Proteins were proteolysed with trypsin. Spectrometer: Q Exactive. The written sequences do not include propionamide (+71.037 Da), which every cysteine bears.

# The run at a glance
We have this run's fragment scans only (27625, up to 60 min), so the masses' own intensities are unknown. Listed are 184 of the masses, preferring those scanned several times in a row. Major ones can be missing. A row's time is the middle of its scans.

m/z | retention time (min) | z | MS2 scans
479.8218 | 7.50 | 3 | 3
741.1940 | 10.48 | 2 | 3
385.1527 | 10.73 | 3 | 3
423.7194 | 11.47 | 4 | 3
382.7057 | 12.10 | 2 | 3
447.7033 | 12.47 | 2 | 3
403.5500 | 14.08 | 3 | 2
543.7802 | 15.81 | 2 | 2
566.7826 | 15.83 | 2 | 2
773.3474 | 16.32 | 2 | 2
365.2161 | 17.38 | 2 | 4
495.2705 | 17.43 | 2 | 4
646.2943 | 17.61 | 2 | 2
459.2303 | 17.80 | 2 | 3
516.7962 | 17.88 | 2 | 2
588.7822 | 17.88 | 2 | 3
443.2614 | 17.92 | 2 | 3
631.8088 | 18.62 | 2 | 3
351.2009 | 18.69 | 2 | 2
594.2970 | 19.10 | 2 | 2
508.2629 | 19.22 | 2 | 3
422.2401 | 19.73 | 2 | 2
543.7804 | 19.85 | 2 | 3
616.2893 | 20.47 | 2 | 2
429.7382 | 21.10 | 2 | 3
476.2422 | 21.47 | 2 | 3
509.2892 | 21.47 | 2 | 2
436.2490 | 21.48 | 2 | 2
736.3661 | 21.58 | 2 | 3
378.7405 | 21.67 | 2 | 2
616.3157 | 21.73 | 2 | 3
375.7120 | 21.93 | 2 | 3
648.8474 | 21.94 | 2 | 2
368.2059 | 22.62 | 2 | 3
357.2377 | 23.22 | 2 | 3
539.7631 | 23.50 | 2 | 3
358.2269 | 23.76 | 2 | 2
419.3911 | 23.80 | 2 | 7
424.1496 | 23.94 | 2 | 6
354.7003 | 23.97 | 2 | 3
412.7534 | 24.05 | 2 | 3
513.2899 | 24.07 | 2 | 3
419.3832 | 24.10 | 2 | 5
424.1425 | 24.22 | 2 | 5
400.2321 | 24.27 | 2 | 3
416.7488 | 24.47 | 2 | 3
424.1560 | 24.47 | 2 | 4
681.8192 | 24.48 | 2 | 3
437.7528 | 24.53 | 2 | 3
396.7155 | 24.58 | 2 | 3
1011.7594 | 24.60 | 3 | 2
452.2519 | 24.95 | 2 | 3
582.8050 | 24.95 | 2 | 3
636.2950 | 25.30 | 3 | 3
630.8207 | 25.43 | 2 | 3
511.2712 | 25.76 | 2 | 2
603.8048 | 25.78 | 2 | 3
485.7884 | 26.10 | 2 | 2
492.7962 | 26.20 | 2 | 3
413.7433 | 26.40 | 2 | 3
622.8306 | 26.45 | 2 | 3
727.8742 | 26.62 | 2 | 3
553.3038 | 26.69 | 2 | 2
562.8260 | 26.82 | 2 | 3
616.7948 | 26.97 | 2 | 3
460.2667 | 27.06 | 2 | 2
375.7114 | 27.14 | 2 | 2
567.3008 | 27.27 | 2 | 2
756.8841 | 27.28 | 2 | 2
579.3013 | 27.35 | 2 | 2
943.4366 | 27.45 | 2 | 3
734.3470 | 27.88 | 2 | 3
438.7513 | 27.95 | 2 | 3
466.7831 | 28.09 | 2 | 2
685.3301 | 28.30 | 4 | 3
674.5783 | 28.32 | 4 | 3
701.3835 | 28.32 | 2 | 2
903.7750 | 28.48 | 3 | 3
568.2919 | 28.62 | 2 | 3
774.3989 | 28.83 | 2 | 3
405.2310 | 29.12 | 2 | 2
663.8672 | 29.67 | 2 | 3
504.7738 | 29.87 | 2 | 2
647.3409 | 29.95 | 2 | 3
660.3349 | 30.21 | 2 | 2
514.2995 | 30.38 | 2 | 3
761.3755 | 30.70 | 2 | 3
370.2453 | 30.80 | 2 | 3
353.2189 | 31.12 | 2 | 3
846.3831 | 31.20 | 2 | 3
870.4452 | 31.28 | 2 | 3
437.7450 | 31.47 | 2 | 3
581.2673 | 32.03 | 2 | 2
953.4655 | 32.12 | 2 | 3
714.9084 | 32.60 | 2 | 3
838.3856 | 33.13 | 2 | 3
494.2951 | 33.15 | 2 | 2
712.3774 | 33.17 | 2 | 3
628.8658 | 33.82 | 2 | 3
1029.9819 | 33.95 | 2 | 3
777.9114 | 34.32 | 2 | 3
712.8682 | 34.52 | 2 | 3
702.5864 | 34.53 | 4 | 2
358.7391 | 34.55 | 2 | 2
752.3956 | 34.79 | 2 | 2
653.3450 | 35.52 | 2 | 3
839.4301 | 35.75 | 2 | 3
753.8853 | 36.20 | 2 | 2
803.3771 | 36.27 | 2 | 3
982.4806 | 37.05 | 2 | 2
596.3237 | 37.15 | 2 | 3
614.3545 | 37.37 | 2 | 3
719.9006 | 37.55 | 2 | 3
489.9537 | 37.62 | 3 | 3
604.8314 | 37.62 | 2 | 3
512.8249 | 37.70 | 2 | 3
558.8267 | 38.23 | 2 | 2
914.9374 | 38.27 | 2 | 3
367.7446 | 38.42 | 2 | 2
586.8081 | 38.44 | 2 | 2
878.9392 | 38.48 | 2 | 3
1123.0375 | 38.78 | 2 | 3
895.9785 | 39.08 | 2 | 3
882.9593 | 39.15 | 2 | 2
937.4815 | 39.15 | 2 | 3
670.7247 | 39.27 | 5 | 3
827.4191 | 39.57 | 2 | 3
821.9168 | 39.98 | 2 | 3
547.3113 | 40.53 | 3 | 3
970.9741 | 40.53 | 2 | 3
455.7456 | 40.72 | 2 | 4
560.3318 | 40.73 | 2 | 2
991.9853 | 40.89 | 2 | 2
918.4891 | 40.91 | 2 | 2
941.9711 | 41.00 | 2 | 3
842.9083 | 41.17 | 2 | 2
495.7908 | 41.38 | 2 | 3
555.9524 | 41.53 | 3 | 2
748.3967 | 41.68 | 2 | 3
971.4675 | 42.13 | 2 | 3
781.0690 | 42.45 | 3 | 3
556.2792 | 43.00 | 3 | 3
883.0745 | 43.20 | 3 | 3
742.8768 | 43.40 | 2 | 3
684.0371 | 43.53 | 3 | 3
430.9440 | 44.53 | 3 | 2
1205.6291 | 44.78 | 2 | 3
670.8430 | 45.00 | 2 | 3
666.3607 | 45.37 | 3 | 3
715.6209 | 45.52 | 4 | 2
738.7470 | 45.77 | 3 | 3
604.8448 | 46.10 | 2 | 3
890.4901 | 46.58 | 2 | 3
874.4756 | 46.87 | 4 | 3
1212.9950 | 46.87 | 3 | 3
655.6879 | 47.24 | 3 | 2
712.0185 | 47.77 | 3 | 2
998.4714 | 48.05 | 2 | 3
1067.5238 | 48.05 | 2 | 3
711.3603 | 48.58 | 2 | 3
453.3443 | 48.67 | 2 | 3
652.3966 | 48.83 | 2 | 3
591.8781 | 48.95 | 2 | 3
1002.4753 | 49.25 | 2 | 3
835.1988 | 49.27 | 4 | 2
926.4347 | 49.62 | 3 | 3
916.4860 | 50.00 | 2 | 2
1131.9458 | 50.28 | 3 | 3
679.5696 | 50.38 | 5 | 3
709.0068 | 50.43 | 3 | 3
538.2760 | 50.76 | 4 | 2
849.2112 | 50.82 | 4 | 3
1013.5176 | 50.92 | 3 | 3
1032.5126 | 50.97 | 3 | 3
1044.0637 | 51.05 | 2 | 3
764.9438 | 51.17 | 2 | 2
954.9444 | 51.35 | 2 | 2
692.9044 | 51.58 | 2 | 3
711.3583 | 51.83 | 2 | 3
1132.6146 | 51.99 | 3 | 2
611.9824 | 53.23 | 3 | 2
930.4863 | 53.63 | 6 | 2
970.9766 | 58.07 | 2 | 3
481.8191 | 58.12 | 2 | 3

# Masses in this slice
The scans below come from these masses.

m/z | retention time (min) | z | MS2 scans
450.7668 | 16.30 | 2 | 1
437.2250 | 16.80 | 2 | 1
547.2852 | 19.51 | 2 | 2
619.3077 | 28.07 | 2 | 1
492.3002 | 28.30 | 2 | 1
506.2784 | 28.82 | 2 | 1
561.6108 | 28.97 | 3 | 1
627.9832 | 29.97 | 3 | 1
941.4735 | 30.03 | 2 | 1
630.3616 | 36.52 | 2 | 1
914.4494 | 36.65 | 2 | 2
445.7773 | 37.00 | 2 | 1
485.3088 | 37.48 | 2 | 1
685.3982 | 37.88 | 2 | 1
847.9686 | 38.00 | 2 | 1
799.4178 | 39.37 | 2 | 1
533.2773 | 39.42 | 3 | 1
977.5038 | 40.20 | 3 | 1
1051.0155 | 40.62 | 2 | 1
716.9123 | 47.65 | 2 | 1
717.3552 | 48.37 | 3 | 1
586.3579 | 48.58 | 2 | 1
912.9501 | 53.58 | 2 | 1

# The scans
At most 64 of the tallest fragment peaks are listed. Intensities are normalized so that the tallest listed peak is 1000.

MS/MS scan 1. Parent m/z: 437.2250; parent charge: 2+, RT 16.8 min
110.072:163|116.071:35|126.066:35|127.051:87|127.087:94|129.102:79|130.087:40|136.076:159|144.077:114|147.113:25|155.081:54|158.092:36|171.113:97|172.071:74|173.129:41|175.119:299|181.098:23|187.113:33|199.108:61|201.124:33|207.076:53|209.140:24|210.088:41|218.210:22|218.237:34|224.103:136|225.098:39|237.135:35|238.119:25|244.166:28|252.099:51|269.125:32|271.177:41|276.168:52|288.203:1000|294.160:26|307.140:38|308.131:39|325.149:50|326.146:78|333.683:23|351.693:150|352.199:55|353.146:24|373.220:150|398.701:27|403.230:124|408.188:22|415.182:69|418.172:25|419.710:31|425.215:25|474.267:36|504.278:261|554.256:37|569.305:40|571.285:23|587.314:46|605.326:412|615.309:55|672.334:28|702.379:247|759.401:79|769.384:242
Assignments:
mz,ion
175.119,y1 +R
288.203,y2 +I
403.230,y3 +D
504.278,y4 +T
605.326,y5 +T
702.379,y6 +P
351.693,y6²⁺
759.401,y7 +G
172.071,b2 +NG
269.125,b3 +P
158.092,y1-NH3
271.177,y2-NH3
587.314,y5-H2O
294.160,y5-H2O²⁺
252.099,b3-NH3
353.146,b4-NH3
144.077,a2
127.087,GP-CO internal
155.081,GP internal
171.113,PT-CO internal
181.098,PT-H2O internal
199.108,PT internal
415.182,PTTD internal
Call: NGPTTDIR
Probability correct: 0.99

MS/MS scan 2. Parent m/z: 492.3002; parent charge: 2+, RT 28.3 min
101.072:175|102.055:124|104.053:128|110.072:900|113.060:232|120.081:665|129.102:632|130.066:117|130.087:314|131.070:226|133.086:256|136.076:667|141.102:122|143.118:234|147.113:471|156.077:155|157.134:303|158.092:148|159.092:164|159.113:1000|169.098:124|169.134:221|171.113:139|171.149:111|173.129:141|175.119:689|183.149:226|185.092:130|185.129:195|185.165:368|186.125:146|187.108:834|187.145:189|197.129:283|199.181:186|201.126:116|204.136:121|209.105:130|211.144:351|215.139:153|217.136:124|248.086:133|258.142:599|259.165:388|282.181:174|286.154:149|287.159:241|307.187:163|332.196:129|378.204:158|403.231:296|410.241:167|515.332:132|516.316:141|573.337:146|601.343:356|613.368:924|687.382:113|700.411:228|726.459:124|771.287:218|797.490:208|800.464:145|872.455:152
Assignments:
mz,ion
147.113,y1 +K
204.136,y2 +G
332.196,y3 +Q
403.231,y4 +A
516.316,y5 +L
613.368,y6 +P
307.187,y6²⁺
726.459,y7 +L
797.490,y8 +A
187.108,b2 +SV
258.142,b3 +A
129.102,y1-H2O
130.087,y1-NH3
186.125,y2-H2O
169.098,b2-H2O
159.113,a2
282.181,ALP internal
410.241,PLAQ internal
101.072,Q immonium
Call: SVALPLAQGK
Probability correct: 0.99

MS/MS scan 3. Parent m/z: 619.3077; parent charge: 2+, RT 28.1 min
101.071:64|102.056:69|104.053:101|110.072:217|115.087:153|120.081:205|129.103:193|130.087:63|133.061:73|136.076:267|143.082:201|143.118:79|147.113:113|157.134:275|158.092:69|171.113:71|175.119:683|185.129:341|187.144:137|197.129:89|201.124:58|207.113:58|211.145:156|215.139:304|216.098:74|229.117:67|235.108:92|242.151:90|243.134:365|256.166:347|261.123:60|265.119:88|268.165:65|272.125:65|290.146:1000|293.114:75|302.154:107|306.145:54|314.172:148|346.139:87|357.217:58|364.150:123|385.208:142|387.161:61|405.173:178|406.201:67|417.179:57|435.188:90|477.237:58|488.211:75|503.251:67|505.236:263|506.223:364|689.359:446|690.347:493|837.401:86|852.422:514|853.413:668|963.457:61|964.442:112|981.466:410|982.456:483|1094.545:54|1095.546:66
Assignments:
mz,ion
175.119,y1 +R
290.146,y2 +D
405.173,y3 +N[+0.9840]
506.223,y4 +T
690.347,y6 +AI
853.413,y7 +Y
982.456,y8 +E
1095.546,y9 +I
143.082,b2 +AA
256.166,b3 +I
385.208,b4 +E
158.092,y1-NH3
387.161,y3-H2O
488.211,y4-H2O
964.442,y8-H2O
115.087,a2
357.217,a4
157.134,AI-CO internal
185.129,AI internal
187.144,IT-CO internal
197.129,IT-H2O internal
207.113,YA-CO internal
215.139,IT internal
235.108,YA internal
243.134,IE internal
265.119,EY-CO internal
293.114,EY internal
314.172,AIE internal
346.139,EYA-H2O internal
364.150,EYA internal
406.201,IEY internal
477.237,AIEY internal
102.056,E immonium
136.076,Y immonium
Call: AAIEYAITN[+0.9840]DR
Probability correct: 0.95

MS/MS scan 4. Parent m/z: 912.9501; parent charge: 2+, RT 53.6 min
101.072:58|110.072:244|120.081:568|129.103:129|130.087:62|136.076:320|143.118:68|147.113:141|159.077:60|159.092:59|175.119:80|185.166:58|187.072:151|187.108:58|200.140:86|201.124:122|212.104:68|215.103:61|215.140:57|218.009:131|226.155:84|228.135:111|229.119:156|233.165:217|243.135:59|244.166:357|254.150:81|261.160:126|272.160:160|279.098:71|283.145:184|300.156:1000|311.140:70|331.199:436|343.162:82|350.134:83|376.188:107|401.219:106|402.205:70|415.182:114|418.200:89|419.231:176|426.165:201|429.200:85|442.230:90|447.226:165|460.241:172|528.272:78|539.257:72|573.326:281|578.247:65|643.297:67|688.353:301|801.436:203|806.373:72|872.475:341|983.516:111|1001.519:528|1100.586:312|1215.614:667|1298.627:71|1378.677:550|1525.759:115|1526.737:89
Assignments: no assignments
Call: no reliable match

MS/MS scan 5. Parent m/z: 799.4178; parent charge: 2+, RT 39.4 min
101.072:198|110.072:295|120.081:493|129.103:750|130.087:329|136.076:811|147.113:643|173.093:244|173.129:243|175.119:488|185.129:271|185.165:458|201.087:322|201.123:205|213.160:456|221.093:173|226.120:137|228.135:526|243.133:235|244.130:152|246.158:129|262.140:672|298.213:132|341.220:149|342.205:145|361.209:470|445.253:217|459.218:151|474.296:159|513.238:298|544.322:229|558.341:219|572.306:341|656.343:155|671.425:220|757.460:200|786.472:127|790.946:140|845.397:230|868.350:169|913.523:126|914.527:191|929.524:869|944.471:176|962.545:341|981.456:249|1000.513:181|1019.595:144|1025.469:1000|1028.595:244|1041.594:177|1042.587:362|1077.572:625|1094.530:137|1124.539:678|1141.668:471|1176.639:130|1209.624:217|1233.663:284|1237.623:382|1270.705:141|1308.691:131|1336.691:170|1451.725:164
Assignments:
mz,ion
147.113,y1 +K
262.140,y2 +D
361.209,y3 +V
474.296,y4 +I
1025.469,b9
513.238,b9²⁺
1124.539,b10 +V
1237.623,b11 +I
1336.691,b12 +V
1451.725,b13 +D
129.103,y1-H2O
130.087,y1-NH3
244.130,y2-H2O
1209.624,a11
1308.691,a12
120.081,F immonium
Call: TRAETFGFDVIVDK
Probability correct: 0.90

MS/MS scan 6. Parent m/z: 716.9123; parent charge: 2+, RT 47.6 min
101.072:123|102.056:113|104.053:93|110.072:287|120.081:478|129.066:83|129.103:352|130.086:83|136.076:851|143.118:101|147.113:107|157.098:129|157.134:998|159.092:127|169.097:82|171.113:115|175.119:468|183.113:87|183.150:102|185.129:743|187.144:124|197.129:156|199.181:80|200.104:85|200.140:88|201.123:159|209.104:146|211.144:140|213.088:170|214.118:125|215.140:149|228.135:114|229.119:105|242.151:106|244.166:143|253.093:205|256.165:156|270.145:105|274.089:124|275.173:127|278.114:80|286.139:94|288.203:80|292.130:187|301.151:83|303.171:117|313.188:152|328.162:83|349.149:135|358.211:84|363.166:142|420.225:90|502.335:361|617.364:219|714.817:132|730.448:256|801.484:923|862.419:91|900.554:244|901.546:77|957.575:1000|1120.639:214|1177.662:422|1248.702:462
Assignments:
mz,ion
175.119,y1 +R
288.203,y2 +L
502.335,y4 +LT
617.364,y5 +D
730.448,y6 +L
801.484,y7 +A
900.554,y8 +V
957.575,y9 +G
1120.639,y10 +Y
1177.662,y11 +G
1248.702,y12 +A
185.129,b2 +AI
256.165,b3 +A
313.188,b4 +G
157.134,a2
101.072,AG-CO internal
129.066,AG internal
129.103,GV-CO internal
143.118,VA-CO internal
157.098,GV internal
171.113,VA internal
187.144,LT-CO internal
197.129,LT-H2O internal
201.123,LD-CO internal
215.140,LT internal
228.135,GVA internal
229.119,LD internal
242.151,IAG internal
278.114,GYG internal
292.130,AGY internal
349.149,AGYG internal
136.076,Y immonium
Call: AIAGYGVALDLTLR
Probability correct: 0.99

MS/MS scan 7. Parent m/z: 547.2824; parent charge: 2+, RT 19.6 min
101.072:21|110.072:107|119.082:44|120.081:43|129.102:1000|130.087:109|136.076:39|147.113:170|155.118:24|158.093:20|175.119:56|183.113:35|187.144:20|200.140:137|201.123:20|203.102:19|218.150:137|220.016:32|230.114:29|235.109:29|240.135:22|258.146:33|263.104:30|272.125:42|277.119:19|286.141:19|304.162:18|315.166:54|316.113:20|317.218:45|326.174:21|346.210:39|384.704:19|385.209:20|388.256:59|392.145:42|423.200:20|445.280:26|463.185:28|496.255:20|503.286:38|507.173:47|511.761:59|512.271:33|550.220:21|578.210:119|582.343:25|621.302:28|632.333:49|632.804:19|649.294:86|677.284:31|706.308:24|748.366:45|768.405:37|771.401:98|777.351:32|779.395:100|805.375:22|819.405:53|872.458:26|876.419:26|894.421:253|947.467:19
Assignments:
mz,ion
147.113,y1 +K
218.150,y2 +A
317.218,y3 +V
388.256,y4 +A
503.286,y5 +D
779.395,y7 +FE
894.421,y8 +D
511.761,y9²⁺ +K
200.140,b2 +AK
315.166,b3 +D
706.308,b6 +FED
876.419,b8 +AV
129.102,y1-H2O
130.087,y1-NH3
201.123,y2-NH3
183.113,b2-NH3
286.141,DAV internal
316.113,EDA internal
392.145,DFE internal
463.185,FEDA internal
507.173,DFED internal
120.081,F immonium
Call: AKDFEDAVAK
Probability correct: 0.99

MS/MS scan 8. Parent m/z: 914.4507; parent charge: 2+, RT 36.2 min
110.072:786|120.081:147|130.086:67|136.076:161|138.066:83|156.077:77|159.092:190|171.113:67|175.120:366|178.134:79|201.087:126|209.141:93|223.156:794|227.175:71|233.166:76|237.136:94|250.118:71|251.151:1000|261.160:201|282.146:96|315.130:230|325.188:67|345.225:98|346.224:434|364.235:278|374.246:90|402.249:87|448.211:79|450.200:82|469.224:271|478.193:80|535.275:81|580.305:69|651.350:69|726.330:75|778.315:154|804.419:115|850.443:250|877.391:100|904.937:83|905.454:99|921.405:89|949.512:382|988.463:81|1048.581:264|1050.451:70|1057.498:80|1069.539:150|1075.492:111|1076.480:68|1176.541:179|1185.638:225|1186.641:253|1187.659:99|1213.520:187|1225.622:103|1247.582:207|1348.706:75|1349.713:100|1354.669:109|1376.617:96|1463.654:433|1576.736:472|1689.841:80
Assignments:
mz,ion
175.120,y1 +R
345.225,y3 +GL
850.443,y8
949.512,y9 +V
1048.581,y10 +V
1185.638,y11 +H
1348.706,y12 +Y
201.087,b2 +AE
315.130,b3 +N
478.193,b4 +Y
778.315,b6 +YH
877.391,b7 +V
1176.541,b10-H2O
1463.654,b13-H2O
450.200,a4
904.937,p-NH3²⁺
110.072,H immonium
120.081,F immonium
136.076,Y immonium
1186.641,y11+i
1349.713,y12+i
Call: AENYYHVVAFTGEGLR picked at isotope +2
Probability correct: 0.99
Another precursor seems to contribute: HLISEATSYVAADYMR/2 at m/z 913.94, with b2 251.151, b3 364.235, y3 469.224, b6 651.350, y6 726.330, y8 988.463, y9 1075.492, y11 1247.582, y12 1376.617, y14 1576.736

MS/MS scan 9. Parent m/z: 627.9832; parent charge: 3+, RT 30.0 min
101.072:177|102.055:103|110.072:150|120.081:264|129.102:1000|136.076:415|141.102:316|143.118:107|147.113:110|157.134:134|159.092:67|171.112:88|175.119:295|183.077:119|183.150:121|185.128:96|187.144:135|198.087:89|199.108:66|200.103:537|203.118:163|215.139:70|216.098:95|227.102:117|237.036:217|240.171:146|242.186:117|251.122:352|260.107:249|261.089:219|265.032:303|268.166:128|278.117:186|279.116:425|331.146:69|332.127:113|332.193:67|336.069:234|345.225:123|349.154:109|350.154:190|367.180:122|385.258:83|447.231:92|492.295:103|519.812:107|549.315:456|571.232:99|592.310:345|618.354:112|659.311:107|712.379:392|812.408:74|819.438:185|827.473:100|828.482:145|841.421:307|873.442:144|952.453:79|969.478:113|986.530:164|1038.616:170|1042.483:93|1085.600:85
Assignments:
mz,ion
175.119,y1 +R
345.225,y3 +GL
492.295,y4 +F
549.315,y5 +G
712.379,y6 +Y
841.421,y7 +E
969.478,y8 +Q
242.186,b2 +LK
812.408,b7
952.453,y8-NH3
571.232,PETNE internal
101.072,Q immonium
102.055,E immonium
120.081,F immonium
136.076,Y immonium
Call: LKPETNETQEYGFGLR
Probability correct: 0.99

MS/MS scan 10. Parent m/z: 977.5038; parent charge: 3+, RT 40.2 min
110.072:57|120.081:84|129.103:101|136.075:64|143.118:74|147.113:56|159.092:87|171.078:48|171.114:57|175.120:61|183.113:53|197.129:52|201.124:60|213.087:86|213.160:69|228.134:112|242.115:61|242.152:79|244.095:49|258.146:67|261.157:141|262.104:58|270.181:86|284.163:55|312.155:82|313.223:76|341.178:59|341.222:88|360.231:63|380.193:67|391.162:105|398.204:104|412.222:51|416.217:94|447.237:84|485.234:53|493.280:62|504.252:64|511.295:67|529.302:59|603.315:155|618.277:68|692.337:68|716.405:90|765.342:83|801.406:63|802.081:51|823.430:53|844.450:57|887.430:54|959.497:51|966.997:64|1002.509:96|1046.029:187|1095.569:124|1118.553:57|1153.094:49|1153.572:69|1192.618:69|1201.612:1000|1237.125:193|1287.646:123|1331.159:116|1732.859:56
Assignments:
mz,ion
147.113,y1 +K
261.157,y2 +N
447.237,y3 +W
692.337,y6 +SSA
1118.553,y10
823.430,y15²⁺
1732.859,y16 +S
966.997,y18²⁺ +SL
1002.509,y19²⁺ +A
1046.029,y20²⁺ +S
1095.569,y21²⁺ +V
1153.094,y22²⁺ +D
1201.612,y23²⁺ +P
1237.125,y24²⁺ +A
1287.646,y25²⁺ +T
1331.159,y26²⁺ +S
270.181,b3 +VGI
529.302,b6 +STA
1192.618,y23-H2O²⁺
511.295,b6-H2O
129.103,a2
143.118,GI-CO internal
171.114,GI internal
183.113,IS-H2O internal
201.124,IS internal
213.087,PD internal
228.134,IN internal
258.146,GIS internal
312.155,PDV internal
159.092,W immonium
Call: VGISTAPDVSASLSSGINRPLSESSAWNK
Probability correct: 0.99

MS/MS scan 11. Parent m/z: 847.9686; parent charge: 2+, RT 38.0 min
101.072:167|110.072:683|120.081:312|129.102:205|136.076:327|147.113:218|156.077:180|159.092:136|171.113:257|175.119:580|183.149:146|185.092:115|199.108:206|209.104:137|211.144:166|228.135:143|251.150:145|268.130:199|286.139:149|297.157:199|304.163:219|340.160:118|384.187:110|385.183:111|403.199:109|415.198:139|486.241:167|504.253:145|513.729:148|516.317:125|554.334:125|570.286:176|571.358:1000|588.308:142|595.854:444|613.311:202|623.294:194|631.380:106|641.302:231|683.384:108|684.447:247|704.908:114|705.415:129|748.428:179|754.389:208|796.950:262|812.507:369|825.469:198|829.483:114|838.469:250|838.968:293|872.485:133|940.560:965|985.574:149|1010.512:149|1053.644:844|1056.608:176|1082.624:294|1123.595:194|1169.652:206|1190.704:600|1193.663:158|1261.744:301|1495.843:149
Assignments:
mz,ion
175.119,y1 +R
571.358,y5
684.447,y6 +I
812.507,y7 +Q
940.560,y8 +Q
1053.644,y9 +L
1190.704,y10 +H
595.854,y10²⁺
1261.744,y11 +A
631.380,y11²⁺
704.908,y12²⁺ +F
1495.843,y13 +S
748.428,y13²⁺
796.950,y14²⁺ +P
199.108,b2 +TP
286.139,b3 +S
504.253,b5 +FA
641.302,b6 +H
754.389,b7 +L
1010.512,b9 +QQ
1123.595,b10 +I
554.334,y5-NH3
268.130,b3-H2O
415.198,b4-H2O
486.241,b5-H2O
623.294,b6-H2O
171.113,a2
613.311,a6
838.469,p-H2O²⁺
838.968,p-NH3²⁺
183.149,IP-CO internal
185.092,PS internal
209.104,AH internal
211.144,IP internal
251.150,HL internal
403.199,PSFA internal
101.072,Q immonium
110.072,H immonium
120.081,F immonium
705.415,y12²⁺+i
Call: TPSFAHLQQIPSVIR picked at isotope +1
Probability correct: 0.90
Another precursor seems to contribute: AASPAQSPDQLIAQAVK/2 at m/z 847.96, with y1 147.113, y5 516.317, y9 985.574, y10 1082.624, y11 1169.652

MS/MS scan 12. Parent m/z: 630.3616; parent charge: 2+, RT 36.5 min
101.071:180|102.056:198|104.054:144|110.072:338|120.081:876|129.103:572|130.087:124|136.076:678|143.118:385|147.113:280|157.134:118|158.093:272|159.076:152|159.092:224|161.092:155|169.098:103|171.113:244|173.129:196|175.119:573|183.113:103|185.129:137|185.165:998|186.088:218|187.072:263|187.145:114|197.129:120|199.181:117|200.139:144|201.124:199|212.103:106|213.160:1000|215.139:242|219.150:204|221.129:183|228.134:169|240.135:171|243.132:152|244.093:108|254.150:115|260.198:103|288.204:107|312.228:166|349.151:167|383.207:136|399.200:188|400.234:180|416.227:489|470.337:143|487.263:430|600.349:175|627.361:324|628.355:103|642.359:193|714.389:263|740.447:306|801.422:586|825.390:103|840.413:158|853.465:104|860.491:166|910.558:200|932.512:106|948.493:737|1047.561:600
Assignments:
mz,ion
175.119,y1 +R
416.227,y4 +PGS
487.263,y5 +A
600.349,y6 +L
714.389,y7 +N
801.422,y8 +S
948.493,y9 +F
1047.561,y10 +V
213.160,b2 +VI
312.228,b3 +V
158.093,y1-NH3
399.200,y4-NH3
642.359,b6-H2O
185.165,a2
157.134,LA-CO internal
169.098,AP internal
185.129,LA internal
200.139,NL-CO internal
228.134,NL internal
349.151,FSN internal
120.081,F immonium
Call: VIVFSNLAPGSR
Probability correct: 0.99

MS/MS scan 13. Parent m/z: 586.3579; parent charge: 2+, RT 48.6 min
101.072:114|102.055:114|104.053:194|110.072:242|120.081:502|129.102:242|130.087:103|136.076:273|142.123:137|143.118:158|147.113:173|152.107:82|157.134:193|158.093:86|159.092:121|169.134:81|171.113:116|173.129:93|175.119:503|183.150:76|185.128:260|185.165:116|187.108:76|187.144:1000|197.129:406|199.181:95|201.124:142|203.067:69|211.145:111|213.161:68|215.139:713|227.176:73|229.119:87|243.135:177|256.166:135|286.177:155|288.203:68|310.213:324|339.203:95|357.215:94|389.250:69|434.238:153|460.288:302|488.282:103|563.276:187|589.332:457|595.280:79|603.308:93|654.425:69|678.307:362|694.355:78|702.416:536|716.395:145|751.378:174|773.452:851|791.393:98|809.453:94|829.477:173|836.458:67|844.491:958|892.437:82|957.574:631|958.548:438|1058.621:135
Assignments:
mz,ion
175.119,y1 +R
288.203,y2 +L
389.250,y3 +T
460.288,y4 +A
589.332,y5 +E
702.416,y6 +L
773.452,y7 +A
844.491,y8 +A
957.574,y9 +L
1058.621,y10 +T
215.139,b2 +LT
158.093,y1-NH3
197.129,b2-H2O
310.213,b3-H2O
187.144,a2
157.134,LA-CO internal
185.128,LA internal
243.135,LE internal
256.166,LAA internal
286.177,TLA internal
357.215,TLAA internal
102.055,E immonium
Call: LTLAALEATLR
Probability correct: 0.99

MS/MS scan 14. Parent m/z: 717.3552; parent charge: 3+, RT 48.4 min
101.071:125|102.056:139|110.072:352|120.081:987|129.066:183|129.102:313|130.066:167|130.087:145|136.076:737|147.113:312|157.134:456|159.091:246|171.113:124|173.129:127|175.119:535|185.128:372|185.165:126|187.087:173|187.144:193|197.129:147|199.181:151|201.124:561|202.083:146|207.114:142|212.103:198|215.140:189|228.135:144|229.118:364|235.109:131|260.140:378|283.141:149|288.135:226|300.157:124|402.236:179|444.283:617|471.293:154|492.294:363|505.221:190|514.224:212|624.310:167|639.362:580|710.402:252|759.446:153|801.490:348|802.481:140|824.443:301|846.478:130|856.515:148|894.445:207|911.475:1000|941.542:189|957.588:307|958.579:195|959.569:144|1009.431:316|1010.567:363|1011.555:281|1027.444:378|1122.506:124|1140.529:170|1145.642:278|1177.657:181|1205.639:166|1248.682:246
Assignments:
mz,ion
175.119,y1 +R
492.294,y4 +GFL
639.362,y5 +F
710.402,y6 +A
824.443,y7 +N
911.475,y8 +S
624.310,b6
1027.444,b10
514.224,b10²⁺
1140.529,b11 +L
894.445,y8-NH3
1009.431,b10-H2O
505.221,b10-H2O²⁺
101.071,Q immonium
110.072,H immonium
120.081,F immonium
Call: STLGHQSDNSLVSNAFGFLR
Probability correct: 0.90

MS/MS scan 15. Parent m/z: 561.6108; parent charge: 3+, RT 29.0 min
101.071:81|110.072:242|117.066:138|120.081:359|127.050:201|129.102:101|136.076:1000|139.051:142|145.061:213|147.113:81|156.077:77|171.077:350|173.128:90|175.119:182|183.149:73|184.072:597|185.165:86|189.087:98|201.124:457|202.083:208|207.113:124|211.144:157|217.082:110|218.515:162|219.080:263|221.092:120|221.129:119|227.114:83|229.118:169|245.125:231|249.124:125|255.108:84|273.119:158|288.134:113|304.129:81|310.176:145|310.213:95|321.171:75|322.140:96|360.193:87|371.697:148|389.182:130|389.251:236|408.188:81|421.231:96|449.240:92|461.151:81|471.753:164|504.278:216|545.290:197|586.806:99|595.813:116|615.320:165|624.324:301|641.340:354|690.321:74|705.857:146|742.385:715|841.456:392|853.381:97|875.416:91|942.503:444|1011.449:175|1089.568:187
Assignments:
mz,ion
175.119,y1 +R
389.251,y3 +IT
504.278,y4 +D
641.340,y5 +H
321.171,y5²⁺
742.385,y6 +T
371.697,y6²⁺
841.456,y7 +V
421.231,y7²⁺
942.503,y8 +T
471.753,y8²⁺
1089.568,y9 +F
545.290,y9²⁺
595.813,y10²⁺ +T
624.324,y11²⁺ +G
705.857,y12²⁺ +Y
145.061,b2 +GS
202.083,b3 +G
273.119,b4 +A
586.806,y10-H2O²⁺
615.320,y11-H2O²⁺
127.050,b2-H2O
184.072,b3-H2O
255.108,b4-H2O
117.066,a2
245.125,a4
173.128,TV-CO internal
201.124,TV internal
221.092,YG internal
221.129,TF-CO internal
229.118,DI internal
249.124,TF internal
304.129,YGT-H2O internal
322.140,YGT internal
449.240,TFTV internal
110.072,H immonium
120.081,F immonium
136.076,Y immonium
Call: GSGAYGTFTVTHDITR
Probability correct: 0.99

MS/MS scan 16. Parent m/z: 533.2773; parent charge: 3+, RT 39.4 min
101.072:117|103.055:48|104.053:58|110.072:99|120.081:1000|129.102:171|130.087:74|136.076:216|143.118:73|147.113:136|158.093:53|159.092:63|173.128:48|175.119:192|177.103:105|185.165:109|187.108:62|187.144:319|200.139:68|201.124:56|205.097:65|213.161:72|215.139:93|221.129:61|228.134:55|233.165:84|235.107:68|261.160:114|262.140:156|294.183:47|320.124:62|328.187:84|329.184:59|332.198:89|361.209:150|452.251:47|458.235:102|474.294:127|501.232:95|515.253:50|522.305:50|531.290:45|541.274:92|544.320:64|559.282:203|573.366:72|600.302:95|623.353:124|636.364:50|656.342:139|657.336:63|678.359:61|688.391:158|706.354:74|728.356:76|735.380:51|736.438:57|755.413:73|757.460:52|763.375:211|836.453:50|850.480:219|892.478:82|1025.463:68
Same neutral mass as scan 5, in a different charge state and at about the same time. Shared peaks include scan 5's b9, y1, y2, y3 and y4.
Assignments:
mz,ion
147.113,y1 +K
262.140,y2 +D
361.209,y3 +V
474.294,y4 +I
573.366,y5 +V
688.391,y6 +D
892.478,y8 +GF
458.235,b4
559.282,b5 +T
706.354,b6 +F
763.375,b7 +G
1025.463,b9 +FD
129.102,y1-H2O
130.087,y1-NH3
541.274,b5-H2O
531.290,a5
678.359,a6
735.380,a7
320.124,GFD internal
328.187,DVI internal
120.081,F immonium
Call: TRAETFGFDVIVDK
Probability correct: 0.90

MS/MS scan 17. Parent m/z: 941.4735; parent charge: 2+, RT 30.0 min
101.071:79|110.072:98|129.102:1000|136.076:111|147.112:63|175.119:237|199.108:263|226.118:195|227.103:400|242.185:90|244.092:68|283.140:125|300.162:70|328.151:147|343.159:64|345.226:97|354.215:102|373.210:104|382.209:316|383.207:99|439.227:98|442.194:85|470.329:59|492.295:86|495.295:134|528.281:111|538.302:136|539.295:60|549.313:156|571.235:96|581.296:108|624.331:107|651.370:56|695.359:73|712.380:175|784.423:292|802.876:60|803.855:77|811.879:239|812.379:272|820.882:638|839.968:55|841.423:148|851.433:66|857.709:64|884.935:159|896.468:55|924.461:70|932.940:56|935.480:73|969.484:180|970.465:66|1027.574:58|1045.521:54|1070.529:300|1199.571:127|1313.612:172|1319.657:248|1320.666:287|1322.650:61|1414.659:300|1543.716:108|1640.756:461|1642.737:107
The same neutral mass as scan 9, in a different charge state and at about the same time. Recurring here: that scan's b2, y1, y3, y4, y5, y6, y7 and y8.
Assignments:
mz,ion
175.119,y1 +R
345.226,y3 +GL
492.295,y4 +F
549.313,y5 +G
712.380,y6 +Y
841.423,y7 +E
969.484,y8 +Q
1070.529,y9 +T
1199.571,y10 +E
1313.612,y11 +N
1414.659,y12 +T
1543.716,y13 +E
1640.756,y14 +P
820.882,y14²⁺
884.935,y15²⁺ +K
242.185,b2 +LK
695.359,y6-NH3
811.879,y14-H2O²⁺
812.379,y14-NH3²⁺
199.108,PE-CO internal
227.103,PE internal
244.092,NE internal
328.151,PET internal
442.194,PETN internal
571.235,PETNE internal
101.071,Q immonium
136.076,Y immonium
Call: LKPETNETQEYGFGLR
Probability correct: 0.99

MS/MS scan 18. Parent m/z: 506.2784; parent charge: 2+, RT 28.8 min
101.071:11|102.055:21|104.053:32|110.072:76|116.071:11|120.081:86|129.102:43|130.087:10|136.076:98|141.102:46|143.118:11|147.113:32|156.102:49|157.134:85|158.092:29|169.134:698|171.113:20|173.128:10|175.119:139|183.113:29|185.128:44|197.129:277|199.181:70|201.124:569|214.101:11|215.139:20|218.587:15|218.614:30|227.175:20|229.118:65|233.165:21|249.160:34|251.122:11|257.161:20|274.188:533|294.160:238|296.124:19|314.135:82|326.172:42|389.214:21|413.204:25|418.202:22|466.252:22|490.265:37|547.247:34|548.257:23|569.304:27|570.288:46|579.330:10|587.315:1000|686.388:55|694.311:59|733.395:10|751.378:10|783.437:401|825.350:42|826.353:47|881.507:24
Assignments:
mz,ion
175.119,y1 +R
274.188,y2 +V
389.214,y3 +D
490.265,y4 +T
587.315,y5 +P
294.160,y5²⁺
686.388,y6 +V
783.437,y7 +P
229.118,b2 +DI
326.172,b3 +P
158.092,y1-NH3
257.161,y2-NH3
569.304,y5-H2O
570.288,y5-NH3
201.124,a2
169.134,PV-CO internal
197.129,PV internal
296.124,PTD-H2O internal
314.135,PTD internal
413.204,VPTD internal
Call: DIPVPTDVR
Probability correct: 0.99

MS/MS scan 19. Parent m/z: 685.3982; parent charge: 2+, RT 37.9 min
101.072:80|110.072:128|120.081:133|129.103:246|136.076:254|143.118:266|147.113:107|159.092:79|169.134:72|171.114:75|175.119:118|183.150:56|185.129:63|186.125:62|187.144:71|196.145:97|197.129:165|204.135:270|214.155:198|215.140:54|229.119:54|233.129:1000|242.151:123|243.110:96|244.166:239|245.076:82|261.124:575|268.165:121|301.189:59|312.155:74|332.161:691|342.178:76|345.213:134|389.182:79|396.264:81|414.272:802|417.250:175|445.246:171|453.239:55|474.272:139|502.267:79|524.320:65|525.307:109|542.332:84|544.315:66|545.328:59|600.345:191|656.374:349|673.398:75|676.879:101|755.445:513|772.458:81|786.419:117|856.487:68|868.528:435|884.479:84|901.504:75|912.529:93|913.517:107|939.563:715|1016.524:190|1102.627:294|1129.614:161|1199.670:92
Assignments:
mz,ion
147.113,y1 +K
204.135,y2 +G
414.272,y4 +PL
542.332,y5 +Q
656.374,y6 +N
755.445,y7 +V
868.528,y8 +I
939.563,y9 +A
1102.627,y10 +Y
1199.670,y11 +P
600.345,y11²⁺
171.114,b2 +GL
268.165,b3 +P
502.267,b5 +YA
129.103,y1-H2O
186.125,y2-H2O
396.264,y4-H2O
525.307,y5-NH3
143.118,a2
474.272,a5
676.879,p-NH3²⁺
185.129,AI internal
233.129,PY-CO internal
243.110,NQ internal
261.124,PY internal
332.161,PYA internal
342.178,VNQ internal
445.246,LPYA internal
544.315,PYAIV internal
101.072,Q immonium
136.076,Y immonium
Call: GLPYAIVNQPLGK
Probability correct: 0.99

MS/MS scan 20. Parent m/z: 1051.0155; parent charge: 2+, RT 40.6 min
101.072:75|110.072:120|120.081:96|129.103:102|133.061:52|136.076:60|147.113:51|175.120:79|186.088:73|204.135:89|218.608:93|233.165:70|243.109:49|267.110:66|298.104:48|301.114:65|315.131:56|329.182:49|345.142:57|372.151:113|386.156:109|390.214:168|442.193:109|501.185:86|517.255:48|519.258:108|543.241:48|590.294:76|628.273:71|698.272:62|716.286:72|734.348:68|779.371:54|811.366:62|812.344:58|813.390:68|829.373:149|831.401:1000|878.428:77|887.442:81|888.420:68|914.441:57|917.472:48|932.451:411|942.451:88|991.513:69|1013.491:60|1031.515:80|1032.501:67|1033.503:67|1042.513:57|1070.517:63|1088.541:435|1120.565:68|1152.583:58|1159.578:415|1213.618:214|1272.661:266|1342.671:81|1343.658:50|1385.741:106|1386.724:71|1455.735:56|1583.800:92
Assignments:
mz,ion
147.113,y1 +K
204.135,y2 +G
390.214,y3 +W
519.258,y4 +E
590.294,y5 +A
734.348,y7 +GS
831.401,y8 +P
932.451,y9 +T
1031.515,y10 +V
1088.541,y11 +G
1159.578,y12 +A
1272.661,y13 +L
1385.741,y14 +L
372.151,b4
716.286,b7 +ESQ
829.373,b8 +L
942.451,b9 +L
1013.491,b10 +A
1070.517,b11 +G
129.103,y1-H2O
813.390,y8-H2O
914.441,y9-H2O
1583.800,y16-NH3
698.272,b7-H2O
811.366,b8-H2O
812.344,b8-NH3
1042.513,p-NH3²⁺
186.088,GQ internal
301.114,DGQ internal
315.131,GQE internal
329.182,SQL internal
345.142,QES internal
442.193,PGSAE internal
628.273,PGSAEW internal
101.072,Q immonium
Call: ADGQESQLLAGVTPGSAEWGK
Probability correct: 0.98
Another precursor seems to contribute: HEHIQLEPSALAGMAGPWR/2 at m/z 1050.53, with y1 175.120, b2 267.110, b4 517.255, b7 887.442, y12 1213.618, y14 1455.735

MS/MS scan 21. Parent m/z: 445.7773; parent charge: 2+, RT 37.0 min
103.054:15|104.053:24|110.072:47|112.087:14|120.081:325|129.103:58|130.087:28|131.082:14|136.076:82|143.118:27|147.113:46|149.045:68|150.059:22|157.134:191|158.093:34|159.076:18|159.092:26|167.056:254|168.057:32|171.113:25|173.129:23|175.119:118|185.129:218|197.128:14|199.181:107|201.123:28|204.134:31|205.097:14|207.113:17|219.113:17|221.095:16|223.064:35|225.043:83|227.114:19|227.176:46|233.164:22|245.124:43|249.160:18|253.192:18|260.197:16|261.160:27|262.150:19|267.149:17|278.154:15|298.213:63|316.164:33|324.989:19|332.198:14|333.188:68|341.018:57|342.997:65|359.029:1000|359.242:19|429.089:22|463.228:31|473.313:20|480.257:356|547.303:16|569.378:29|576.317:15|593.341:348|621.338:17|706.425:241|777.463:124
Assignments:
mz,ion
175.119,y1 +R
262.150,y2 +S
333.188,y3 +A
480.257,y4 +F
593.341,y5 +I
706.425,y6 +I
777.463,y7 +A
185.129,b2 +LA
298.213,b3 +I
158.093,y1-NH3
245.124,y2-NH3
316.164,y3-NH3
463.228,y4-NH3
576.317,y5-NH3
157.134,a2
131.082,AS-CO internal
159.076,AS internal
199.181,II-CO internal
219.113,FA internal
227.176,II internal
233.164,IF-CO internal
261.160,IF internal
332.198,IFA internal
112.087,R-NH3 immonium
120.081,F immonium
Call: LAIIFASR
Probability correct: 0.99

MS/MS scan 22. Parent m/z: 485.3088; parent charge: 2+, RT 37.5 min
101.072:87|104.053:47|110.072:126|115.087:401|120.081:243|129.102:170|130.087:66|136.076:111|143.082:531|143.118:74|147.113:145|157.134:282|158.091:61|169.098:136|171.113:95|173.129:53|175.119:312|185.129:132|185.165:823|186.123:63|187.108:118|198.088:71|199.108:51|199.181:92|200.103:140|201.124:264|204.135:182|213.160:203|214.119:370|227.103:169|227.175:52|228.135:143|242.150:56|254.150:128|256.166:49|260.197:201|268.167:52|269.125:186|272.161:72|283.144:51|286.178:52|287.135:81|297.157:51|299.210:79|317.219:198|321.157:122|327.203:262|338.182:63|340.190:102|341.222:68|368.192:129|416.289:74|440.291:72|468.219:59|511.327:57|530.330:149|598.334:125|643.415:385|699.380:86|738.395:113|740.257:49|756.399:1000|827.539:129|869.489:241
Assignments:
mz,ion
147.113,y1 +K
204.135,y2 +G
317.219,y3 +L
416.289,y4 +V
530.330,y5 +N
643.415,y6 +I
214.119,b2 +NV
327.203,b3 +L
440.291,b4 +I
129.102,y1-H2O
130.087,y1-NH3
187.108,y2-NH3
186.123,a2
299.210,a3
341.222,LIN internal
Call: NVLINVLGK
Probability correct: 0.99

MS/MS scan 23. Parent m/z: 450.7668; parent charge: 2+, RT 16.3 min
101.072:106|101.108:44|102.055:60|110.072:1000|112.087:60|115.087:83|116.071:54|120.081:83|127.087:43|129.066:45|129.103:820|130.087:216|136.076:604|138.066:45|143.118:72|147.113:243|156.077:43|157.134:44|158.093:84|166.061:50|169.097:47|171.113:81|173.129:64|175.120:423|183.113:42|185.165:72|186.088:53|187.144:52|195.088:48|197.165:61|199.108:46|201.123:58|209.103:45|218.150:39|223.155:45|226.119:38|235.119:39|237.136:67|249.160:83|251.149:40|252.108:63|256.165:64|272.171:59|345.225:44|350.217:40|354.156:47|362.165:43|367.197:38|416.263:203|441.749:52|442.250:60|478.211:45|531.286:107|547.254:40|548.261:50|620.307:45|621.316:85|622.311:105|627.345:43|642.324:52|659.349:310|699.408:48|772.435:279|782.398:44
Assignments:
mz,ion
175.120,y1 +R
345.225,y3 +GI
416.263,y4 +A
531.286,y5 +D
659.349,y6 +Q
772.435,y7 +L
158.093,y1-NH3
642.324,y6-NH3
101.108,a1
442.250,p-NH3²⁺
101.072,Q immonium
112.087,R-NH3 immonium
Call: KLQDAGIR
Probability correct: 0.99

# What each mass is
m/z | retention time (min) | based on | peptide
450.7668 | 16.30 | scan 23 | KLQDAGIR
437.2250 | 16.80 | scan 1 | NGPTTDIR
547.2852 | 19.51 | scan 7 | AKDFEDAVAK
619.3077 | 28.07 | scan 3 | AAIEYAITN[+0.9840]DR
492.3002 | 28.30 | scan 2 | SVALPLAQGK
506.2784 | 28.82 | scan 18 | DIPVPTDVR
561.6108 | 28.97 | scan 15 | GSGAYGTFTVTHDITR
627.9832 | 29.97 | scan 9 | LKPETNETQEYGFGLR
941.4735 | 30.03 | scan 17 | LKPETNETQEYGFGLR
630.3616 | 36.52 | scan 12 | VIVFSNLAPGSR
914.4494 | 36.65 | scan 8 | AENYYHVVAFTGEGLR picked at isotope +2
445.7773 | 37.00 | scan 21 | LAIIFASR
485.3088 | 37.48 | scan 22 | NVLINVLGK
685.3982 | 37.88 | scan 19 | GLPYAIVNQPLGK
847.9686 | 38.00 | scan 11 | TPSFAHLQQIPSVIR picked at isotope +1
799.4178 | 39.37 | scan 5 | TRAETFGFDVIVDK
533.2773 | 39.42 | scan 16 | TRAETFGFDVIVDK
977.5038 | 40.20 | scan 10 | VGISTAPDVSASLSSGINRPLSESSAWNK
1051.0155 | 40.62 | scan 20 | ADGQESQLLAGVTPGSAEWGK
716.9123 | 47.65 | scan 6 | AIAGYGVALDLTLR
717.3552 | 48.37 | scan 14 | STLGHQSDNSLVSNAFGFLR
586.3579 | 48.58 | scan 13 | LTLAALEATLR
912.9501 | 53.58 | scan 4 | no label